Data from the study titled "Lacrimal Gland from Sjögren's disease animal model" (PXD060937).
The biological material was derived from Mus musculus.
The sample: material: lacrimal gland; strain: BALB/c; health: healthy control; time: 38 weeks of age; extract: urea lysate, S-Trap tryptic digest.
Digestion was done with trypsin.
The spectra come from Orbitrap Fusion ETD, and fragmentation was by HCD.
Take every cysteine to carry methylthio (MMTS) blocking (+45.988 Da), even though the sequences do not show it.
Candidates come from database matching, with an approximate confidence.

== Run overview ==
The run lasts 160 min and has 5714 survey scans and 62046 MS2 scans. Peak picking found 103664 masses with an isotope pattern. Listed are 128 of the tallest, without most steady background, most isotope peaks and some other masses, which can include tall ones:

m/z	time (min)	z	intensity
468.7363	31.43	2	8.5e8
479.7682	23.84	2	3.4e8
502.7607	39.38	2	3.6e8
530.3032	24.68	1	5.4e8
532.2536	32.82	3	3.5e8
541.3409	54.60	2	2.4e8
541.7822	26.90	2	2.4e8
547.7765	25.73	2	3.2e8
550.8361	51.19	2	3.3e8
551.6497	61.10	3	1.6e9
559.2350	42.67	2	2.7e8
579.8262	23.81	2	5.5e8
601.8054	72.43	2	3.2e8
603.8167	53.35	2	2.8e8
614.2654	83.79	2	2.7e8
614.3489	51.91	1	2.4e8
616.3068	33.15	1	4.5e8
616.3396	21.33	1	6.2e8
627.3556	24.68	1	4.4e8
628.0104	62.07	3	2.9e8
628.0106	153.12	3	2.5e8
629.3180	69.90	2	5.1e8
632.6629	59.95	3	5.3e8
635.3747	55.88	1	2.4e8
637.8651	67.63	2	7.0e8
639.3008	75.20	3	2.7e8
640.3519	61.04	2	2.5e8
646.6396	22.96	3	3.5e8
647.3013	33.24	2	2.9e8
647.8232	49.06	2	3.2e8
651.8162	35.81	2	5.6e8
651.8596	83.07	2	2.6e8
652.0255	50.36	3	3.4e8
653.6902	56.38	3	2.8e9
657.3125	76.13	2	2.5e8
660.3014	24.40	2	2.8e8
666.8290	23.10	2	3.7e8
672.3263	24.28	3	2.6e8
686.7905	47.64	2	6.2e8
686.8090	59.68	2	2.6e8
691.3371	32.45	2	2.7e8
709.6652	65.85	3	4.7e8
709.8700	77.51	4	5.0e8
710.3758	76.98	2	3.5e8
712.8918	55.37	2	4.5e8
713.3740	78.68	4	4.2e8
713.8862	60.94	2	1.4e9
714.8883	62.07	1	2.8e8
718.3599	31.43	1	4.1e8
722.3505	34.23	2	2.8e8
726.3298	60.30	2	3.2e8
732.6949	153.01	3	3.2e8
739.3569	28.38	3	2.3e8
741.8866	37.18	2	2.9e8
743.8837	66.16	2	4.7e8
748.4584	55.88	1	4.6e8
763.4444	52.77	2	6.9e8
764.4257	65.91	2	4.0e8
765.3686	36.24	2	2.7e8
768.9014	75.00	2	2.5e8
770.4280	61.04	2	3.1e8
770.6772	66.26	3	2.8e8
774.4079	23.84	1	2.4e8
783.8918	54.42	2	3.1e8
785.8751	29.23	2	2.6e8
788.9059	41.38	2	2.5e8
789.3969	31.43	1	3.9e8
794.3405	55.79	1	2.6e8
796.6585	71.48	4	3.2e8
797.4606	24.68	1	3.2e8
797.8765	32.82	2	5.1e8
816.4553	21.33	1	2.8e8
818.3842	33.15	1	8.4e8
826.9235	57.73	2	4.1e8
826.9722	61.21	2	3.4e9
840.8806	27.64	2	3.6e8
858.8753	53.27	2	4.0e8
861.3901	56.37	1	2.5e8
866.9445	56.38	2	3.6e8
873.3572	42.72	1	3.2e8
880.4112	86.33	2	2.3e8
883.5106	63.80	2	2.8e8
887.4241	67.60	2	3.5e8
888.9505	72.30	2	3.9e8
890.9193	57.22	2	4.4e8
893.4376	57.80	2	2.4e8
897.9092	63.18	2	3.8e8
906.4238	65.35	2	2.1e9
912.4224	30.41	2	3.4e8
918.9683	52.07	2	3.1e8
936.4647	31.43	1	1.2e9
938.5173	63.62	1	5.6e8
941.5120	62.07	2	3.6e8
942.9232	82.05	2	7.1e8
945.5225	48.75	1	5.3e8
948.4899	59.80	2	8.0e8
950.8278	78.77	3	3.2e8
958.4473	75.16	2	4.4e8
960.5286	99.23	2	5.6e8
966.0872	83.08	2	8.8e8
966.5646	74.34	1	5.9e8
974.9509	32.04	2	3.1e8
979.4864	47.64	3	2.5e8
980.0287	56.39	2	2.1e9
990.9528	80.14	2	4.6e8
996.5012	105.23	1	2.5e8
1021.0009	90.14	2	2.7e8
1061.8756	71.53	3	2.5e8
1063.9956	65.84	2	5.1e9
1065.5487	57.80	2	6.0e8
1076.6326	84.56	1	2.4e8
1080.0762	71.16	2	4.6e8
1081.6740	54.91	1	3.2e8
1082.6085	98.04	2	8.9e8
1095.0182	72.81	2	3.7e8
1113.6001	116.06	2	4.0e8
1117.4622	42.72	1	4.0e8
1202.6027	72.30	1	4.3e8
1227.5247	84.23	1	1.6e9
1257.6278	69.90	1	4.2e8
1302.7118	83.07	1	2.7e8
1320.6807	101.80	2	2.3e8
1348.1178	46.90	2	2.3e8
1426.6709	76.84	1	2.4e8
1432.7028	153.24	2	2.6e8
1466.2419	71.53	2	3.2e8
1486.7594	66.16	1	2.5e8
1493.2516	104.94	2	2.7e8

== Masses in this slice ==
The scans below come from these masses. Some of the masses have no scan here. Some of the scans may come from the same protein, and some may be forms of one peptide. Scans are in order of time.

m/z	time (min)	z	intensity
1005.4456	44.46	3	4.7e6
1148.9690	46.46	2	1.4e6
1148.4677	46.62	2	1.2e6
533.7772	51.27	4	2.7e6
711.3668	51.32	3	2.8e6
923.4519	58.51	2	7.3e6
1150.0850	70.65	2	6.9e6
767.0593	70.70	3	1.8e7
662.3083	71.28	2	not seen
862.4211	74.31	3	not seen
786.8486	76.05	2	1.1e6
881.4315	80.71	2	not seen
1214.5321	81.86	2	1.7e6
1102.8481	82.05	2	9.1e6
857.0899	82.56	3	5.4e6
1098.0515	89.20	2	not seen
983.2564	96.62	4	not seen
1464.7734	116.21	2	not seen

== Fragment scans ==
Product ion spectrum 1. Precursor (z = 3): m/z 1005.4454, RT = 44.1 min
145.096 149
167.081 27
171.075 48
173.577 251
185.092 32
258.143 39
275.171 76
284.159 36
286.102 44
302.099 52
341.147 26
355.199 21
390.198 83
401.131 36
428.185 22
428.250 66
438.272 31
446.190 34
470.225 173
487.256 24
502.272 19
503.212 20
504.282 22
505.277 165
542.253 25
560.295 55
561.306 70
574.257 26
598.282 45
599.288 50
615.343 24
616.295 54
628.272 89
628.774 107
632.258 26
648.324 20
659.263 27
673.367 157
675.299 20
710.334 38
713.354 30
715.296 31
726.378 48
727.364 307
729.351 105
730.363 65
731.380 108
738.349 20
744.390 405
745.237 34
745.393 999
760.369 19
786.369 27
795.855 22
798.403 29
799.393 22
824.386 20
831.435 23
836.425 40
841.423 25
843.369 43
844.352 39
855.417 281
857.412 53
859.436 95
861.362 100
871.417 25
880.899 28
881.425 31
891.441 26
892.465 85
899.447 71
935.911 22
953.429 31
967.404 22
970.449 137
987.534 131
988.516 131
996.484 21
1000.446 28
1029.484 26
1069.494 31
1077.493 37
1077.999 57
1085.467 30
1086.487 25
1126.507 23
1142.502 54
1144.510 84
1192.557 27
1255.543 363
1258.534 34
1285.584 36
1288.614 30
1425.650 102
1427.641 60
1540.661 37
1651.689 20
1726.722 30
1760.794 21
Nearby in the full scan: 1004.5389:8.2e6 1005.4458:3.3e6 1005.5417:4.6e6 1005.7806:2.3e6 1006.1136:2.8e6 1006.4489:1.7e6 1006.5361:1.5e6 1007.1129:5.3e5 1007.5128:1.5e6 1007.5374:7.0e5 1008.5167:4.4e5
Putative IDs: no reliable match

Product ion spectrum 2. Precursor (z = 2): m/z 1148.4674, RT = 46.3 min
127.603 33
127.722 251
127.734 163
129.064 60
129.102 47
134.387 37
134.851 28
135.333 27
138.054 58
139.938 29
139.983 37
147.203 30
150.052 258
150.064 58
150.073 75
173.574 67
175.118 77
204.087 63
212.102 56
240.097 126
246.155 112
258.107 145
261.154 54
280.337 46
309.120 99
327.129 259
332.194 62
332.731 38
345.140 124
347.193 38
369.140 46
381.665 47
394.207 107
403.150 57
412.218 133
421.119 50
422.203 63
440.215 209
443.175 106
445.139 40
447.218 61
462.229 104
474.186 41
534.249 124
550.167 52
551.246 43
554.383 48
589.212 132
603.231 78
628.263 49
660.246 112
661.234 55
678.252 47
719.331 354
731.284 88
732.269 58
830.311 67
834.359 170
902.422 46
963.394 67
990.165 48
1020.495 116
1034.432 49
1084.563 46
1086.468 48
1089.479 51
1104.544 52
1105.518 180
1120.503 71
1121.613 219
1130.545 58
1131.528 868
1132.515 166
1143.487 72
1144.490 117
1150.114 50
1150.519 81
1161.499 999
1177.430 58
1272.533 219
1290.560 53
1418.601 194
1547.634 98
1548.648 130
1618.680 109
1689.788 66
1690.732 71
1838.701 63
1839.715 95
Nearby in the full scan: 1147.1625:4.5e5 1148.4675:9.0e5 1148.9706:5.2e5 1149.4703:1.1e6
Putative IDs:
  EQSICAAEEQPTEDGQSDANK 0.99
From: Translocation protein SEC63 homolog (Sec63, Q8VHE0)
Matched peaks:
y1-H2O 129.10
b2-H2O 240.10
b2 258.11
y2 261.15
b3-H2O 327.13
y3 332.19
b3 345.14
internal-CAAE 421.12
b4-H2O 440.22
internal-PTED 443.18
y4 447.22
y5 534.25
b5-H2O 589.21
b6-H2O 660.25
b6-NH3 661.23
b6 678.25
y7 719.33
b7-H2O 731.28
b7-NH3 732.27
y8 834.36
y9 963.39
y11-H2O 1143.49
y11 1161.50
y12-NH3 1272.53
y13 1418.60
y14 1547.63
y14 13C 1548.65
y15 1618.68
y17 1838.70
y17 13C 1839.72

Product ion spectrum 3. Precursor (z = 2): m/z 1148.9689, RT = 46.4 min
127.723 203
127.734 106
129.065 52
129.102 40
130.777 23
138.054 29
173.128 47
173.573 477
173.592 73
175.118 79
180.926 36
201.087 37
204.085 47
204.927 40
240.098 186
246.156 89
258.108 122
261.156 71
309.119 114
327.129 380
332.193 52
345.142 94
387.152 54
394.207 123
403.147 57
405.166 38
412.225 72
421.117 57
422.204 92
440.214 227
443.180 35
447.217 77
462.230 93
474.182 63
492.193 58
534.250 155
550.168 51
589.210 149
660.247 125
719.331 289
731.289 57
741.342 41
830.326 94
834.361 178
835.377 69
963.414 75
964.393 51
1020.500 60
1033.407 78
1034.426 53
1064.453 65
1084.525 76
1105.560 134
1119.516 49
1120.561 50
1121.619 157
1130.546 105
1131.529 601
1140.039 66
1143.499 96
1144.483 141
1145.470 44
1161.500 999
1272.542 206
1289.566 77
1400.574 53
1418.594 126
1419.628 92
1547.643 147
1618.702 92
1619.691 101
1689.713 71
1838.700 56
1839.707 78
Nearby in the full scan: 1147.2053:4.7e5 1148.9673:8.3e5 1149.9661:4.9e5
Putative IDs:
  EQSICAAEEQPTEDGQSDANK isolated at M+1 0.99
From: Translocation protein SEC63 homolog (Sec63, Q8VHE0)
Matched peaks:
y1-H2O 129.10
internal-AE 201.09
b2-H2O 240.10
b2 258.11
y2 261.16
b3-H2O 327.13
y3 332.19
b3 345.14
internal-EEQ 387.15
internal-TEDG 403.15
internal-ICAA 405.17
internal-CAAE 421.12
b4-H2O 440.21
internal-PTED 443.18
y4 447.22
y5 534.25
b5-H2O 589.21
b6-H2O 660.25
y7 719.33
b7-H2O 731.29
y8 834.36
y9 963.41
y10 1064.45
y11-H2O 1143.50
y11-NH3 1144.48
y11 1161.50
y12-NH3 1272.54
y12 1289.57
y13-H2O 1400.57
y13 1418.59
y14 1547.64
y15 1618.70
y16 1689.71
y17 1838.70
y17 13C 1839.71

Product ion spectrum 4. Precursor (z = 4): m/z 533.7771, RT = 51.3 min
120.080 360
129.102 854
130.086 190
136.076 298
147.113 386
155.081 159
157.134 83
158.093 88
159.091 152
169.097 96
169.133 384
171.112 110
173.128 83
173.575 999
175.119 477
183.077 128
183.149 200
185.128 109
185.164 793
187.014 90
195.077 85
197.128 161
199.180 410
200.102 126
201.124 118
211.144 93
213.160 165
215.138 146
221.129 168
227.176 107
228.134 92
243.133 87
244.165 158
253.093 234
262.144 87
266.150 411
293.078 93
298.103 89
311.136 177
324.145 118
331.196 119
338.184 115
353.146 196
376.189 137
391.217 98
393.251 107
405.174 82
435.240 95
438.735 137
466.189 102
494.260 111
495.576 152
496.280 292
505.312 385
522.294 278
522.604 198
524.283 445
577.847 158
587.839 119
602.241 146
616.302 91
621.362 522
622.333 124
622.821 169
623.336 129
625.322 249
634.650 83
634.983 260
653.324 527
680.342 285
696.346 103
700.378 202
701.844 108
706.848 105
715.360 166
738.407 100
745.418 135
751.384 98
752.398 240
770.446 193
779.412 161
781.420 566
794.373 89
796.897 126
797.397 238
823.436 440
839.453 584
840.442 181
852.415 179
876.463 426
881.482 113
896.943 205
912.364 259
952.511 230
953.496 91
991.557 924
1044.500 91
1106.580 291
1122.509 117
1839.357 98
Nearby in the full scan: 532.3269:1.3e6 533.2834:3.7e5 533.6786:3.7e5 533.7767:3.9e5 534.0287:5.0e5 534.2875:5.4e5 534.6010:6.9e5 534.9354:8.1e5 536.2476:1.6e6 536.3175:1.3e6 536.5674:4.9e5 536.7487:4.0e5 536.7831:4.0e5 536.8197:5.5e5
Putative IDs:
  LVQAQYWHDPIKESVYR 0.99
From: Palmitoyl-protein thioesterase 1 (Ppt1, O88531)
Matched peaks:
immonium Y 136.08
y1-NH3 158.09
immonium W 159.09
y1 175.12
a2 185.16
b2 213.16
y8+++ 331.20
y2 338.18
y6++ 391.22
y8++ 496.28
y4 524.28
y10++ 622.33
y5 653.32
y11-NH3++ 706.85
y11++ 715.36
y6 781.42
y12++ 796.90
y12++ 13C 797.40
y13-NH3++ 852.42
y8 991.56
y9 1106.58

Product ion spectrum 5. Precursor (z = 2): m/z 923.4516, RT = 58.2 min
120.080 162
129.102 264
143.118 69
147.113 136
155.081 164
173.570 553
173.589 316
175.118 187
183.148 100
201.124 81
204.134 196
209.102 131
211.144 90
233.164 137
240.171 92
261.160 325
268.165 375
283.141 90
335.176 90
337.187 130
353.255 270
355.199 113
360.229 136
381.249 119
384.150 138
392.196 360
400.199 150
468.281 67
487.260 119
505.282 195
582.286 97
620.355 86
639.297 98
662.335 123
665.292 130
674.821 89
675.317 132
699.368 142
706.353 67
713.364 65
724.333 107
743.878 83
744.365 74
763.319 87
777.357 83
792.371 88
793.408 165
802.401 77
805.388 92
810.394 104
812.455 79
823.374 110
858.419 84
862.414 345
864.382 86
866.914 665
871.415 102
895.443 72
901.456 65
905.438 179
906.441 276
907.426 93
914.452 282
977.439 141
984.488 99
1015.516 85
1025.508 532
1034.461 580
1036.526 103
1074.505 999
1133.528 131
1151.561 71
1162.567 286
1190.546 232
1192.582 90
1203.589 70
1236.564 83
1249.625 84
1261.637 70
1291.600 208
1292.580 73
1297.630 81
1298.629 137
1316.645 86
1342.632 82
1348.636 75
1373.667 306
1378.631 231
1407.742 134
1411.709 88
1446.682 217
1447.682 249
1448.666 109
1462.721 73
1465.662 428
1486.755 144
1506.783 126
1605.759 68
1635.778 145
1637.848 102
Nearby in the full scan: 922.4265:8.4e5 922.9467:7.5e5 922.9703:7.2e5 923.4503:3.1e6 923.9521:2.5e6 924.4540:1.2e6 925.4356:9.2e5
Putative IDs:
  IPGISSTGVGDGGNELGMGK 0.99
From: D-glutamate cyclase, mitochondrial (Dglucy, Q8BH86)
Matched peaks:
y1-H2O 129.10
y1 147.11
a2 183.15
y2 204.13
b2 211.14
a3 240.17
b3 268.17
y3 335.18
a4 353.26
internal-PGIS 355.20
b4 381.25
y4 392.20
b5 468.28
y5 505.28
y16-H2O++ 724.33
y8 805.39
b9 812.46
y9 862.41
y19++ 866.91
p-H2O++ 914.45
y10 977.44
b11 984.49
y11 1034.46
y12 1133.53
y13 1190.55
y14 1291.60
y15 1378.63
y16 1465.66
y18 1635.78

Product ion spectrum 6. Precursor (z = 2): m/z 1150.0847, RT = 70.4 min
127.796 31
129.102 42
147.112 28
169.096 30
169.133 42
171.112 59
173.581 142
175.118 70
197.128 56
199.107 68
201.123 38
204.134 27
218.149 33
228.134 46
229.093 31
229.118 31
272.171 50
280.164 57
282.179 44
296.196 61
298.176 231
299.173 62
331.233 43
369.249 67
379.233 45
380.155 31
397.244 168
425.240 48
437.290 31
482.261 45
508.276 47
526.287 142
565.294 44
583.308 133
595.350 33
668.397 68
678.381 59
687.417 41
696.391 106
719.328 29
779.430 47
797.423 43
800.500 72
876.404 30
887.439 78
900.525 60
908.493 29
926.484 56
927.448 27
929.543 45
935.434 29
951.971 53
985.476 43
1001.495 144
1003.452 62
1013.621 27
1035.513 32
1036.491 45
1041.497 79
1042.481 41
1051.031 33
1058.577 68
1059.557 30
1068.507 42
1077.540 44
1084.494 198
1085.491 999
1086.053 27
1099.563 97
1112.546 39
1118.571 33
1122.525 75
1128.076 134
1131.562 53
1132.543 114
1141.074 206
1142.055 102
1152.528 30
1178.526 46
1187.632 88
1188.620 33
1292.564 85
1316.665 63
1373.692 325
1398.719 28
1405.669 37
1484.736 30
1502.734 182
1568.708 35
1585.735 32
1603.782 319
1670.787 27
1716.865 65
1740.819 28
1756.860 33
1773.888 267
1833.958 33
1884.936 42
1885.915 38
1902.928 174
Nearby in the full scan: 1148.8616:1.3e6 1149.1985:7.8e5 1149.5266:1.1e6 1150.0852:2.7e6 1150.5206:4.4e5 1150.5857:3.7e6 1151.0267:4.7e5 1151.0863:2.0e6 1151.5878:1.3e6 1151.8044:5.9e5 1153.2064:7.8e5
Putative IDs:
  TPVVEGLTEGEEEELRAELAK 0.99
From: Tumor protein D54 (Tpd52l2, Q9CYZ2)
Matched peaks:
y1-H2O 129.10
y1 147.11
internal-PV-CO 169.13
a2 171.11
internal-PV 197.13
b2 199.11
y2-NH3 201.12
y2 218.15
internal-VE 229.12
b3-H2O 280.16
internal-PVV 296.20
b3 298.18
y3 331.23
a4 369.25
b4-H2O 379.23
b4 397.24
internal-PVVE 425.24
internal-PVVEG 482.26
b5-H2O 508.28
b5 526.29
b6-H2O 565.29
b6 583.31
a7 668.40
b7-H2O 678.38
y6 687.42
b7 696.39
b8-H2O 779.43
y7 800.50
y16++ 887.44
b9 926.48
y8 929.54
y17++ 951.97
y18++ 1001.50
y19++ 1051.03
y9 1058.58
b20-NH3++ 1068.51
y20++ 1099.56
b11 1112.55
p-H2O++ 1141.07
y10 1187.63
y11 1316.67
y12 1373.69
y13-H2O 1484.74
y13 1502.73
y14 1603.78
y15 1716.87
y16-NH3 1756.86
y16 1773.89
y17-H2O 1884.94
y17-NH3 1885.92
y17 1902.93

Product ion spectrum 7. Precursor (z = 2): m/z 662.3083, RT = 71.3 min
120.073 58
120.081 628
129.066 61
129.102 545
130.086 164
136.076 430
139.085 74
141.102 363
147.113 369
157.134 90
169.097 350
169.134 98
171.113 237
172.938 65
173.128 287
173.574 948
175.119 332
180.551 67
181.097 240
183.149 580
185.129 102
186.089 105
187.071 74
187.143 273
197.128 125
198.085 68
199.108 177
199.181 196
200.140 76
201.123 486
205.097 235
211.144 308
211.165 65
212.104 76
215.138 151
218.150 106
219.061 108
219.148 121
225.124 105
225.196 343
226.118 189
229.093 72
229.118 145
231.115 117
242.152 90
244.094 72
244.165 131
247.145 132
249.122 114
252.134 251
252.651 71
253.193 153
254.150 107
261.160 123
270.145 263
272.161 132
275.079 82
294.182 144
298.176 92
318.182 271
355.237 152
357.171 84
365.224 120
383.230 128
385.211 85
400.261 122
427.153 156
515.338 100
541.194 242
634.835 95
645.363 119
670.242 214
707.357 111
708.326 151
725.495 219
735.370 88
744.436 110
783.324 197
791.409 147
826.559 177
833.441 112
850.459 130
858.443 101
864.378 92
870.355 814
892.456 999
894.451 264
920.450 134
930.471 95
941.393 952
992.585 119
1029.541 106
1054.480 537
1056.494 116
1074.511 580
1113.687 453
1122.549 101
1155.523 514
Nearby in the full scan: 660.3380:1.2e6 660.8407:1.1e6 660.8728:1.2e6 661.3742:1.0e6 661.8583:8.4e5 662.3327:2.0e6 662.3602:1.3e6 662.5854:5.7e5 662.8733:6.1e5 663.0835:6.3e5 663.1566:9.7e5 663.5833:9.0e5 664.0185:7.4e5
Putative IDs:
  APTLASLENCMK 0.99
From: Translocation protein SEC63 homolog (Sec63, Q8VHE0)
Matched peaks:
y1-H2O 129.10
y1-NH3 130.09
a2 141.10
y1 147.11
b2 169.10
a3 242.15
b3-H2O 252.13
internal-LAS-H2O 254.15
b3 270.15
internal-LAS 272.16
a4 355.24
b4-H2O 365.22
b4 383.23
y3 427.15
y4 541.19
y5 670.24
y6 783.32
y7 870.36
y8 941.39
y9 1054.48
y10 1155.52

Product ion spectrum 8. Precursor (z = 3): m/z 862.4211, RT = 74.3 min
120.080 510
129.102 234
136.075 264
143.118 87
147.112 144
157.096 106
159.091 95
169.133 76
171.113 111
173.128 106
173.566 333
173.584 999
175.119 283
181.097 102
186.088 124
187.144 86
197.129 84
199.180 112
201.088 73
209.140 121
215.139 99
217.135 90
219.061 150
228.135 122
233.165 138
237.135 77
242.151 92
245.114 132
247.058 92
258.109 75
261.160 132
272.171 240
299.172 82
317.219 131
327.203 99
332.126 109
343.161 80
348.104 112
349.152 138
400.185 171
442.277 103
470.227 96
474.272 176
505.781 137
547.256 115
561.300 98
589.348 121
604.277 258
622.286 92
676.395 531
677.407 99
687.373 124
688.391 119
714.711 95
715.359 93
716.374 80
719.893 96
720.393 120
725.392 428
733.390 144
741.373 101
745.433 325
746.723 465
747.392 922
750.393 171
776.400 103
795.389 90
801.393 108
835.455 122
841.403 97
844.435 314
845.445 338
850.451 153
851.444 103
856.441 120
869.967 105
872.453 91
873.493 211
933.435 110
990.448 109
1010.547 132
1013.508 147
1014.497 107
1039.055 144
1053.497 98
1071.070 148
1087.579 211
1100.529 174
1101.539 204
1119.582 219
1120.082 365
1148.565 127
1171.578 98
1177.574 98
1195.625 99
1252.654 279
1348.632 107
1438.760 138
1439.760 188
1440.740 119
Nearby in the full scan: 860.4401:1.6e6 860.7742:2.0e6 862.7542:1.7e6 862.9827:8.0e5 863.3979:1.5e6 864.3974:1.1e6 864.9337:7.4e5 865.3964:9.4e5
Putative IDs:
  CPTPPMM[+15.9949]TLISVGGQHQGVFGLPR 0.50
  CPTPPM[+15.9949]MTLISVGGQHQGVFGLPR 0.45
These differ only in where the modification sits.
From: Palmitoyl-protein thioesterase 1 (Ppt1, O88531)
Matched peaks (first sequence):
immonium F 120.08
y1 175.12
a2 219.06
b2 247.06
y2 272.17
b3 348.10
y4 442.28
y9++ 505.78
y10-NH3++ 561.30
y5 589.35
y14++ 719.89
y14++ 13C 720.39
y7 745.43
y21+++ 746.72
y8 873.49
b19-NH3++ 990.45
y9 1010.55
y19-H2O++ 1013.51
y20-CH4SO++ 1039.06
y20++ 1071.07
y21-CH4SO++ 1087.58
y21++ 1119.58
y21++ 13C 1120.08
y11 1195.63
y12 1252.65
y14 1438.76
y14 13C 1439.76

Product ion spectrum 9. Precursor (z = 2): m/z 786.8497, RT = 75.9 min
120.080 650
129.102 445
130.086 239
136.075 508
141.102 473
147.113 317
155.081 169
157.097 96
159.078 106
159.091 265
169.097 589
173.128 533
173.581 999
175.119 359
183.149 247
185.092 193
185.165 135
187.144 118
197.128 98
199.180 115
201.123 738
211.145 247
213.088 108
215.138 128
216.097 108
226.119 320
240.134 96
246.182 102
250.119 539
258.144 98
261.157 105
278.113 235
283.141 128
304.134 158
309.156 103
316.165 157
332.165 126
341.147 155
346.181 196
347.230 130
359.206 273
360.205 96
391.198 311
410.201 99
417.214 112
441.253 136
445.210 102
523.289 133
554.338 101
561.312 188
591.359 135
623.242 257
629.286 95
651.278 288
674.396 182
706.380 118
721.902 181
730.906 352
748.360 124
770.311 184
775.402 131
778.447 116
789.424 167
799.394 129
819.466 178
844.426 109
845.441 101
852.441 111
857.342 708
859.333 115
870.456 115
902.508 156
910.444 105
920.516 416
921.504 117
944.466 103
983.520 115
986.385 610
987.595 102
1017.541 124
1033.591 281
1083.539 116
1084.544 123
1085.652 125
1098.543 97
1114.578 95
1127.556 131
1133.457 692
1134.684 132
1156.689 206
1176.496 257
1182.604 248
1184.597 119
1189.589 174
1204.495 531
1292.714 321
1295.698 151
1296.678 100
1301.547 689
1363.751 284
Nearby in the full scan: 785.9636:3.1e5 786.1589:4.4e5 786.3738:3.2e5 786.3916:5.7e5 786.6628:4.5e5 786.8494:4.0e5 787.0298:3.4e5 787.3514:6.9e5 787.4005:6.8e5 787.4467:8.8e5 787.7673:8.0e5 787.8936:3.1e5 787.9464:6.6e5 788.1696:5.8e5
Putative IDs:
  SLAPAFESFCQGNR 0.99
From: D-glutamate cyclase, mitochondrial (Dglucy, Q8BH86)
Matched peaks:
immonium F 120.08
a2 173.13
y1 175.12
b2 201.12
internal-APA 240.13
internal-PAF 316.17
y3 346.18
internal-PAFE 445.21
y5 623.24
y11++ 651.28
y6 770.31
y7 857.34
y8 986.39
y9 1133.46
y10 1204.50
y11 1301.55
Probable second peptide in the scan: IPAGTTLTLDMLTVK, charge 2, m/z 787.45; its peaks: y1 147.11, b2 211.15, y2 246.18, y3 347.23, y5 591.36, y6 706.38, y7 819.47, y8 920.52, y12 1292.71, y13 1363.75

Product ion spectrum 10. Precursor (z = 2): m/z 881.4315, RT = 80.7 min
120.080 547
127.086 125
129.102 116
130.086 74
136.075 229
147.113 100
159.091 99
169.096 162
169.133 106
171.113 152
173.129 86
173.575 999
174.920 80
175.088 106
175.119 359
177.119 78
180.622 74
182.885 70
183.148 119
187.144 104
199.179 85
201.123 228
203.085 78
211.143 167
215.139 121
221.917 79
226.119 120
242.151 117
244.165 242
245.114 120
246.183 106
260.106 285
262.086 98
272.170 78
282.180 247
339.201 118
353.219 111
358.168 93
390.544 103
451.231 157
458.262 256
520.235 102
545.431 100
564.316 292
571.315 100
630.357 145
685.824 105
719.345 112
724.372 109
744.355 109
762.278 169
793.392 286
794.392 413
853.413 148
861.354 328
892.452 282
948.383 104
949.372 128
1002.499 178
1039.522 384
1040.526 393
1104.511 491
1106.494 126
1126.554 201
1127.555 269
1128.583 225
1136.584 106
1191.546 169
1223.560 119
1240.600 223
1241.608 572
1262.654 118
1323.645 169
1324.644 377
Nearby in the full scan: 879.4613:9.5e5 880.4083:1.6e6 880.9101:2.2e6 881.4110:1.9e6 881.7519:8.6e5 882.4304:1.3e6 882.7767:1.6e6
Putative IDs:
  APLAFASPPGCMVMVPK 0.90
From: D-glutamate cyclase, mitochondrial (Dglucy, Q8BH86)
Matched peaks:
immonium F 120.08
y1-H2O 129.10
y1-NH3 130.09
y1 147.11
b2 169.10
y2 244.17
b3 282.18
b4 353.22
b6 571.32
y10 1104.51
y11 1191.55

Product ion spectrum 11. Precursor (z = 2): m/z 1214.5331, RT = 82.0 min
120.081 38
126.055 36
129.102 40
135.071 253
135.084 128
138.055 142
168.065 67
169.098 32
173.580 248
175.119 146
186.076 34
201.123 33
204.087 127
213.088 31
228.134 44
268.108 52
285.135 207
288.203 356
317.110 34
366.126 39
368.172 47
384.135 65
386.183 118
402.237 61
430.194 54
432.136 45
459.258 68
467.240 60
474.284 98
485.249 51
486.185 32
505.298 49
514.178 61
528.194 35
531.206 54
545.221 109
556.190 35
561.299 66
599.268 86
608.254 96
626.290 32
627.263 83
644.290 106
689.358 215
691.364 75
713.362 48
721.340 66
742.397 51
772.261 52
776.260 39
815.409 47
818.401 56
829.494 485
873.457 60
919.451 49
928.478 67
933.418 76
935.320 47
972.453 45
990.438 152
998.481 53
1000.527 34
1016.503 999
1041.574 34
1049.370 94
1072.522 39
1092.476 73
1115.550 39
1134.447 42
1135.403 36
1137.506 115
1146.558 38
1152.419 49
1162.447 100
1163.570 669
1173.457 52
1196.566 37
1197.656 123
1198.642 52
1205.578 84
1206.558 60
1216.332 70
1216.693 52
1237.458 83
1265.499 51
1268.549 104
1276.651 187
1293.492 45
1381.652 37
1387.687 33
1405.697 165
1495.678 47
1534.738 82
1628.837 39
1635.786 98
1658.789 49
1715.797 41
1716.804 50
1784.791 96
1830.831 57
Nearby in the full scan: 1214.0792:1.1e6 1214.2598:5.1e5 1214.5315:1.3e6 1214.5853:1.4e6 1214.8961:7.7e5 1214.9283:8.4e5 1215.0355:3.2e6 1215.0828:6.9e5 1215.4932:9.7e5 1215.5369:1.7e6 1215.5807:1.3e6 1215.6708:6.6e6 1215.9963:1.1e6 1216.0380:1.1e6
Putative IDs:
  VDSDNLCTEEIFPTEGAGTDLR 0.99
From: NADH-ubiquinone oxidoreductase 75 kDa subunit, mitochondrial (Ndufs1, Q91VD9)
Matched peaks:
immonium F 120.08
y1 175.12
internal-NL 228.13
y2 288.20
internal-SDN 317.11
internal-SDNL 430.19
internal-DSDN 432.14
internal-IFPT 459.26
b5-NH3 514.18
b5 531.21
y5 561.30
b6-NH3 627.26
b6 644.29
y7 689.36
b7-NH3 776.26
y8 818.40
y9 919.45
y10 1016.50
b10 1152.42
y11 1163.57
b11 1265.50
y12 1276.65
y13-H2O 1387.69
y13 1405.70
y14 1534.74
y15 1635.79
y16 1784.79

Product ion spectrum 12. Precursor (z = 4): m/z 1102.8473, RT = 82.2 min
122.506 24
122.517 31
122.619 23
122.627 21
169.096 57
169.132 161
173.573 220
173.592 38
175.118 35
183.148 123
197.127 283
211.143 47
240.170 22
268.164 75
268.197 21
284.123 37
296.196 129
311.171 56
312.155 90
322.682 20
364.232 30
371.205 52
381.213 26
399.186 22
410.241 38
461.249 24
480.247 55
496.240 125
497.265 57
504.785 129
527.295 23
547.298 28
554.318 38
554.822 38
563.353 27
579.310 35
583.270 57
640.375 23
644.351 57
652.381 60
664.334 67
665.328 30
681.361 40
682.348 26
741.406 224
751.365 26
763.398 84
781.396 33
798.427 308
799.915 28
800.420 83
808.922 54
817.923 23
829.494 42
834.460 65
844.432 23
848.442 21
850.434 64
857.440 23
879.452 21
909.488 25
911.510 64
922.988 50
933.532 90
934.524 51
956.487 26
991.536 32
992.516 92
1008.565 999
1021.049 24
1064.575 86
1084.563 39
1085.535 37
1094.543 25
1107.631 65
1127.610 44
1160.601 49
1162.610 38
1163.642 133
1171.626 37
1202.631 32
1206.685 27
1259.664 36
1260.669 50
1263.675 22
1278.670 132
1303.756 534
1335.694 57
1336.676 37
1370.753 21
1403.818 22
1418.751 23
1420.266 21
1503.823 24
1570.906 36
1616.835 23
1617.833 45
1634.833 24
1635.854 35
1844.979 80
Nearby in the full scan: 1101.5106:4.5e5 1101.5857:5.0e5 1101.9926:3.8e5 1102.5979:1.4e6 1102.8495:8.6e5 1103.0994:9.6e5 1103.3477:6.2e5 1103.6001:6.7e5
Putative IDs: unknown

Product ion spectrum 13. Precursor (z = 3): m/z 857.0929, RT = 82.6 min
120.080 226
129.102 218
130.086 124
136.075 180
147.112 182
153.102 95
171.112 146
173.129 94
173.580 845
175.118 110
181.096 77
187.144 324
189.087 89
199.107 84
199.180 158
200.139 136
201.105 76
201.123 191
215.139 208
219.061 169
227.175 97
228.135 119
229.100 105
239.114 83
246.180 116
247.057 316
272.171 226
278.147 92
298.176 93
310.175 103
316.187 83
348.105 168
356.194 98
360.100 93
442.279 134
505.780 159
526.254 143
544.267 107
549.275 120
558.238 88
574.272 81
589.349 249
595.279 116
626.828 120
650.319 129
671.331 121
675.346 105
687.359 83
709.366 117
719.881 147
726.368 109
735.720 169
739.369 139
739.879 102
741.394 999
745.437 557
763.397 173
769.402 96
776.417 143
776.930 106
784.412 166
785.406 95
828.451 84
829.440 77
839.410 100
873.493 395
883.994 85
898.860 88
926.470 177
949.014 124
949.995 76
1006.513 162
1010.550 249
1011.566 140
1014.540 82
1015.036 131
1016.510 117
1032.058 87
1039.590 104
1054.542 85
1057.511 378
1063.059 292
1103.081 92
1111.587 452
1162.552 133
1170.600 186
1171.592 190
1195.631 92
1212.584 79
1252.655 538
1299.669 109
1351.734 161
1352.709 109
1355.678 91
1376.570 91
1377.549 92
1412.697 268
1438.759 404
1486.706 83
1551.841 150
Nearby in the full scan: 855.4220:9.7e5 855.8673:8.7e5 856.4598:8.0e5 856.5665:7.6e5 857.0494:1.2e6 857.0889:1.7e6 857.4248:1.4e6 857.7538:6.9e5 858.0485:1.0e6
Putative IDs:
  CPTPPMMTLISVGGQHQGVFGLPR 0.90
From: Palmitoyl-protein thioesterase 1 (Ppt1, O88531)
Matched peaks:
immonium F 120.08
y1 175.12
a2 219.06
b2 247.06
y2 272.17
b3 348.11
y4 442.28
y9++ 505.78
internal-PPMMT 558.24
internal-PMMTL 574.27
y5 589.35
y12++ 626.83
internal-PMMTLI 687.36
y14++ 719.88
y21+++ 741.39
y7 745.44
y15++ 776.42
y8 873.49
y18++ 949.01
y9 1010.55
y19++ 1014.54
y19++ 13C 1015.04
y20-NH3++ 1054.54
y20++ 1063.06
y21-NH3++ 1103.08
y21++ 1111.59
y11 1195.63
y12 1252.66
y13 1351.73
y14 1438.76
y15 1551.84

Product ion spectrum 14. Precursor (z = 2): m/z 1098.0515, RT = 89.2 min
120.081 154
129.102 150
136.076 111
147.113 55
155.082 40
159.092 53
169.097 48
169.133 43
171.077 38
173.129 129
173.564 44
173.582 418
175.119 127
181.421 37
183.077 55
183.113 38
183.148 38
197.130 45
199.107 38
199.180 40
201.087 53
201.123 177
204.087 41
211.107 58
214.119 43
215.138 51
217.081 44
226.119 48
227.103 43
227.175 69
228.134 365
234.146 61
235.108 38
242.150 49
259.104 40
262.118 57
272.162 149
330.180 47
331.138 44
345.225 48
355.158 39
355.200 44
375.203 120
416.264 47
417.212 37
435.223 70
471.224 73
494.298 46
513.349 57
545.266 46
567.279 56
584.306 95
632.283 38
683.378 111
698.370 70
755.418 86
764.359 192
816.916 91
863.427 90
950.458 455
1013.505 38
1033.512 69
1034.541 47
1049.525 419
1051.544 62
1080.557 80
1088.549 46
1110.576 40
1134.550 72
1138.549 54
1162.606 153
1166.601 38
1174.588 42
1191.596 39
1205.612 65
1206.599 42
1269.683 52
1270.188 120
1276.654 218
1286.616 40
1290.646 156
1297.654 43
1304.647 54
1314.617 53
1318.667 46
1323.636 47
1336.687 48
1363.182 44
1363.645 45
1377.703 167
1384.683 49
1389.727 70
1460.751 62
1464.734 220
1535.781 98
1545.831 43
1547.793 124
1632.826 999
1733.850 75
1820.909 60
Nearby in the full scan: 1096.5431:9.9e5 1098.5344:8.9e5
Putative IDs:
  LNFSTPASTNIVSVCQAAGLR 0.99
From: Phosphoribosylformylglycinamidine synthase (Pfas, Q5SUR0)
Matched peaks:
immonium F 120.08
internal-PA 169.10
y1 175.12
internal-TP 199.11
b2-NH3 211.11
b2 228.13
internal-FS 235.11
internal-AGL 242.15
internal-NF 262.12
y3 345.23
b3 375.20
y4 416.26
internal-PASTN 471.22
b5-H2O 545.27
internal-PASTNI 584.31
y7 764.36
y16++ 816.92
y8 863.43
y9 950.46
b10 1033.51
y10 1049.53
y11 1162.61
y12 1276.65
y13 1377.70
y14 1464.73
y15 1535.78
y16 1632.83
y17 1733.85
y18 1820.91

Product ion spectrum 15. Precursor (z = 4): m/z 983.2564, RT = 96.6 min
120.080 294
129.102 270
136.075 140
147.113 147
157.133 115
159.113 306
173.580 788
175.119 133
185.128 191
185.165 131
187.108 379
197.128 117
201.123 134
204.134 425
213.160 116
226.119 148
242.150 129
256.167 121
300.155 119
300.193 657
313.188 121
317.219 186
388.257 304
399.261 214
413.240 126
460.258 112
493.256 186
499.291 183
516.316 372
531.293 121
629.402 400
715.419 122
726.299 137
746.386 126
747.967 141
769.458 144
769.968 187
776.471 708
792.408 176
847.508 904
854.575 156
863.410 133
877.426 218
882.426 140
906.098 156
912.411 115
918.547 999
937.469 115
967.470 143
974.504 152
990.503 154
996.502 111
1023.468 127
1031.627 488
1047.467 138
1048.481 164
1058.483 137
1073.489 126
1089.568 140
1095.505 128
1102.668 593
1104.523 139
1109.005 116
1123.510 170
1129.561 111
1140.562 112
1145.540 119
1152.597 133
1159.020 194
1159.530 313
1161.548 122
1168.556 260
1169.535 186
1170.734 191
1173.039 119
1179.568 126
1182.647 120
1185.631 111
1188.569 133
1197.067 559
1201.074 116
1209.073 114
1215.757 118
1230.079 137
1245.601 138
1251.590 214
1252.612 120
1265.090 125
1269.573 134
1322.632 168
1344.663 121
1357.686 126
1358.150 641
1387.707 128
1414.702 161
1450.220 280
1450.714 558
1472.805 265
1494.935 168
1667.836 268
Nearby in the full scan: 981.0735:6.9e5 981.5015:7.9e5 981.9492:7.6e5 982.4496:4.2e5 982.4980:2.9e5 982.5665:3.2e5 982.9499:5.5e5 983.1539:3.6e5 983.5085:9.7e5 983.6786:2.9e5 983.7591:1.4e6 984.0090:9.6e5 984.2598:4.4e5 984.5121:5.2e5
Putative IDs:
  SVLVTTGFPTHFNHEPPEETDGPPGAIALAAFLQALGK 0.99
From: D-glutamate cyclase, mitochondrial (Dglucy, Q8BH86)
Matched peaks:
immonium F 120.08
y1-H2O 129.10
y1 147.11
internal-AI-CO 157.13
y3++ 159.11
internal-AI 185.13
internal-VL-CO 185.17
b2 187.11
internal-VT 201.12
y2 204.13
internal-VL 213.16
internal-PGA 226.12
internal-LQ 242.15
internal-AIA 256.17
b3 300.19
internal-LQA 313.19
y3 317.22
y4 388.26
b4 399.26
internal-AFLQ 460.26
y5-NH3 499.29
y5 516.32
y6 629.40
y16++ 769.46
y7 776.47
y8 847.51
y9 918.55
y10 1031.63
y11 1102.67
b21-H2O++ 1159.53
b21++ 1168.56
b22-NH3++ 1188.57
b22++ 1197.07
y12 1215.76
b23++ 1245.60
b25++ 1322.63
b26++ 1358.15
b27++ 1414.70
b28++ 1450.22
b28++ 13C 1450.71
b15 1667.84

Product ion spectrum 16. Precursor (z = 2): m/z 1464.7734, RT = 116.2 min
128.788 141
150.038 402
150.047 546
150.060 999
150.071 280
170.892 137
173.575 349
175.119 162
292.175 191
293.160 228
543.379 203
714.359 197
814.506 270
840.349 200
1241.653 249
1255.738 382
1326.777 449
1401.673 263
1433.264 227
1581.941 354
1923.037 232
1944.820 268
Putative IDs:
  VAGM[+15.9949]LQNFEGNAVAAIAGGLVDAEALVALK 0.60
From: NADH-ubiquinone oxidoreductase 75 kDa subunit, mitochondrial (Ndufs1, Q91VD9), if the peptide is right
Matched peaks:
y8 814.51
y13 1255.74
y14 1326.78
b14-NH3 1401.67
y17 1581.94

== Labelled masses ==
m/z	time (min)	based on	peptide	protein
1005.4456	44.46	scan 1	not assigned	-
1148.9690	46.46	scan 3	EQSICAAEEQPTEDGQSDANK isolated at M+1	Sec63
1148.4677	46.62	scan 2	EQSICAAEEQPTEDGQSDANK	Sec63
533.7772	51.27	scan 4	LVQAQYWHDPIKESVYR	Ppt1
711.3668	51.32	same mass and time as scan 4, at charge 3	LVQAQYWHDPIKESVYR	Ppt1
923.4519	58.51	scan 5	IPGISSTGVGDGGNELGMGK	Dglucy
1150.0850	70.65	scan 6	TPVVEGLTEGEEEELRAELAK	Tpd52l2
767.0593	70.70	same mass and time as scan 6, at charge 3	TPVVEGLTEGEEEELRAELAK	Tpd52l2
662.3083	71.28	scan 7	APTLASLENCMK	Sec63
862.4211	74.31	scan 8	CPTPPMM[+15.9949]TLISVGGQHQGVFGLPR (site uncertain)	Ppt1
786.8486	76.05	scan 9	SLAPAFESFCQGNR	Dglucy
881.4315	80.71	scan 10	APLAFASPPGCMVMVPK	Dglucy
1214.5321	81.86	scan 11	VDSDNLCTEEIFPTEGAGTDLR	Ndufs1
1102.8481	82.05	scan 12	not assigned	-
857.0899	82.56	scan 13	CPTPPMMTLISVGGQHQGVFGLPR	Ppt1
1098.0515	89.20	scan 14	LNFSTPASTNIVSVCQAAGLR	Pfas
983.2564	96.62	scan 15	SVLVTTGFPTHFNHEPPEETDGPPGAIALAAFLQALGK	Dglucy
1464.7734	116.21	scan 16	VAGM[+15.9949]LQNFEGNAVAAIAGGLVDAEALVALK (uncertain)	Ndufs1, if the peptide is right

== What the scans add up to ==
- Scans 2, 3 and 7: 2 peptides of Translocation protein SEC63 homolog (Sec63, Q8VHE0). These scans cover residues 357-368 and 486-506 of its 760 residues.
- Scans 4, 8 and 13: 2 peptides of Palmitoyl-protein thioesterase 1 (Ppt1, O88531). These scans cover residues 128-151 and 180-196 of its 306 residues.
- Scans 5, 9, 10 and 15: 4 peptides of D-glutamate cyclase, mitochondrial (Dglucy, Q8BH86). These scans cover residues 45-58, 242-258, 333-370 and 471-490 of its 617 residues.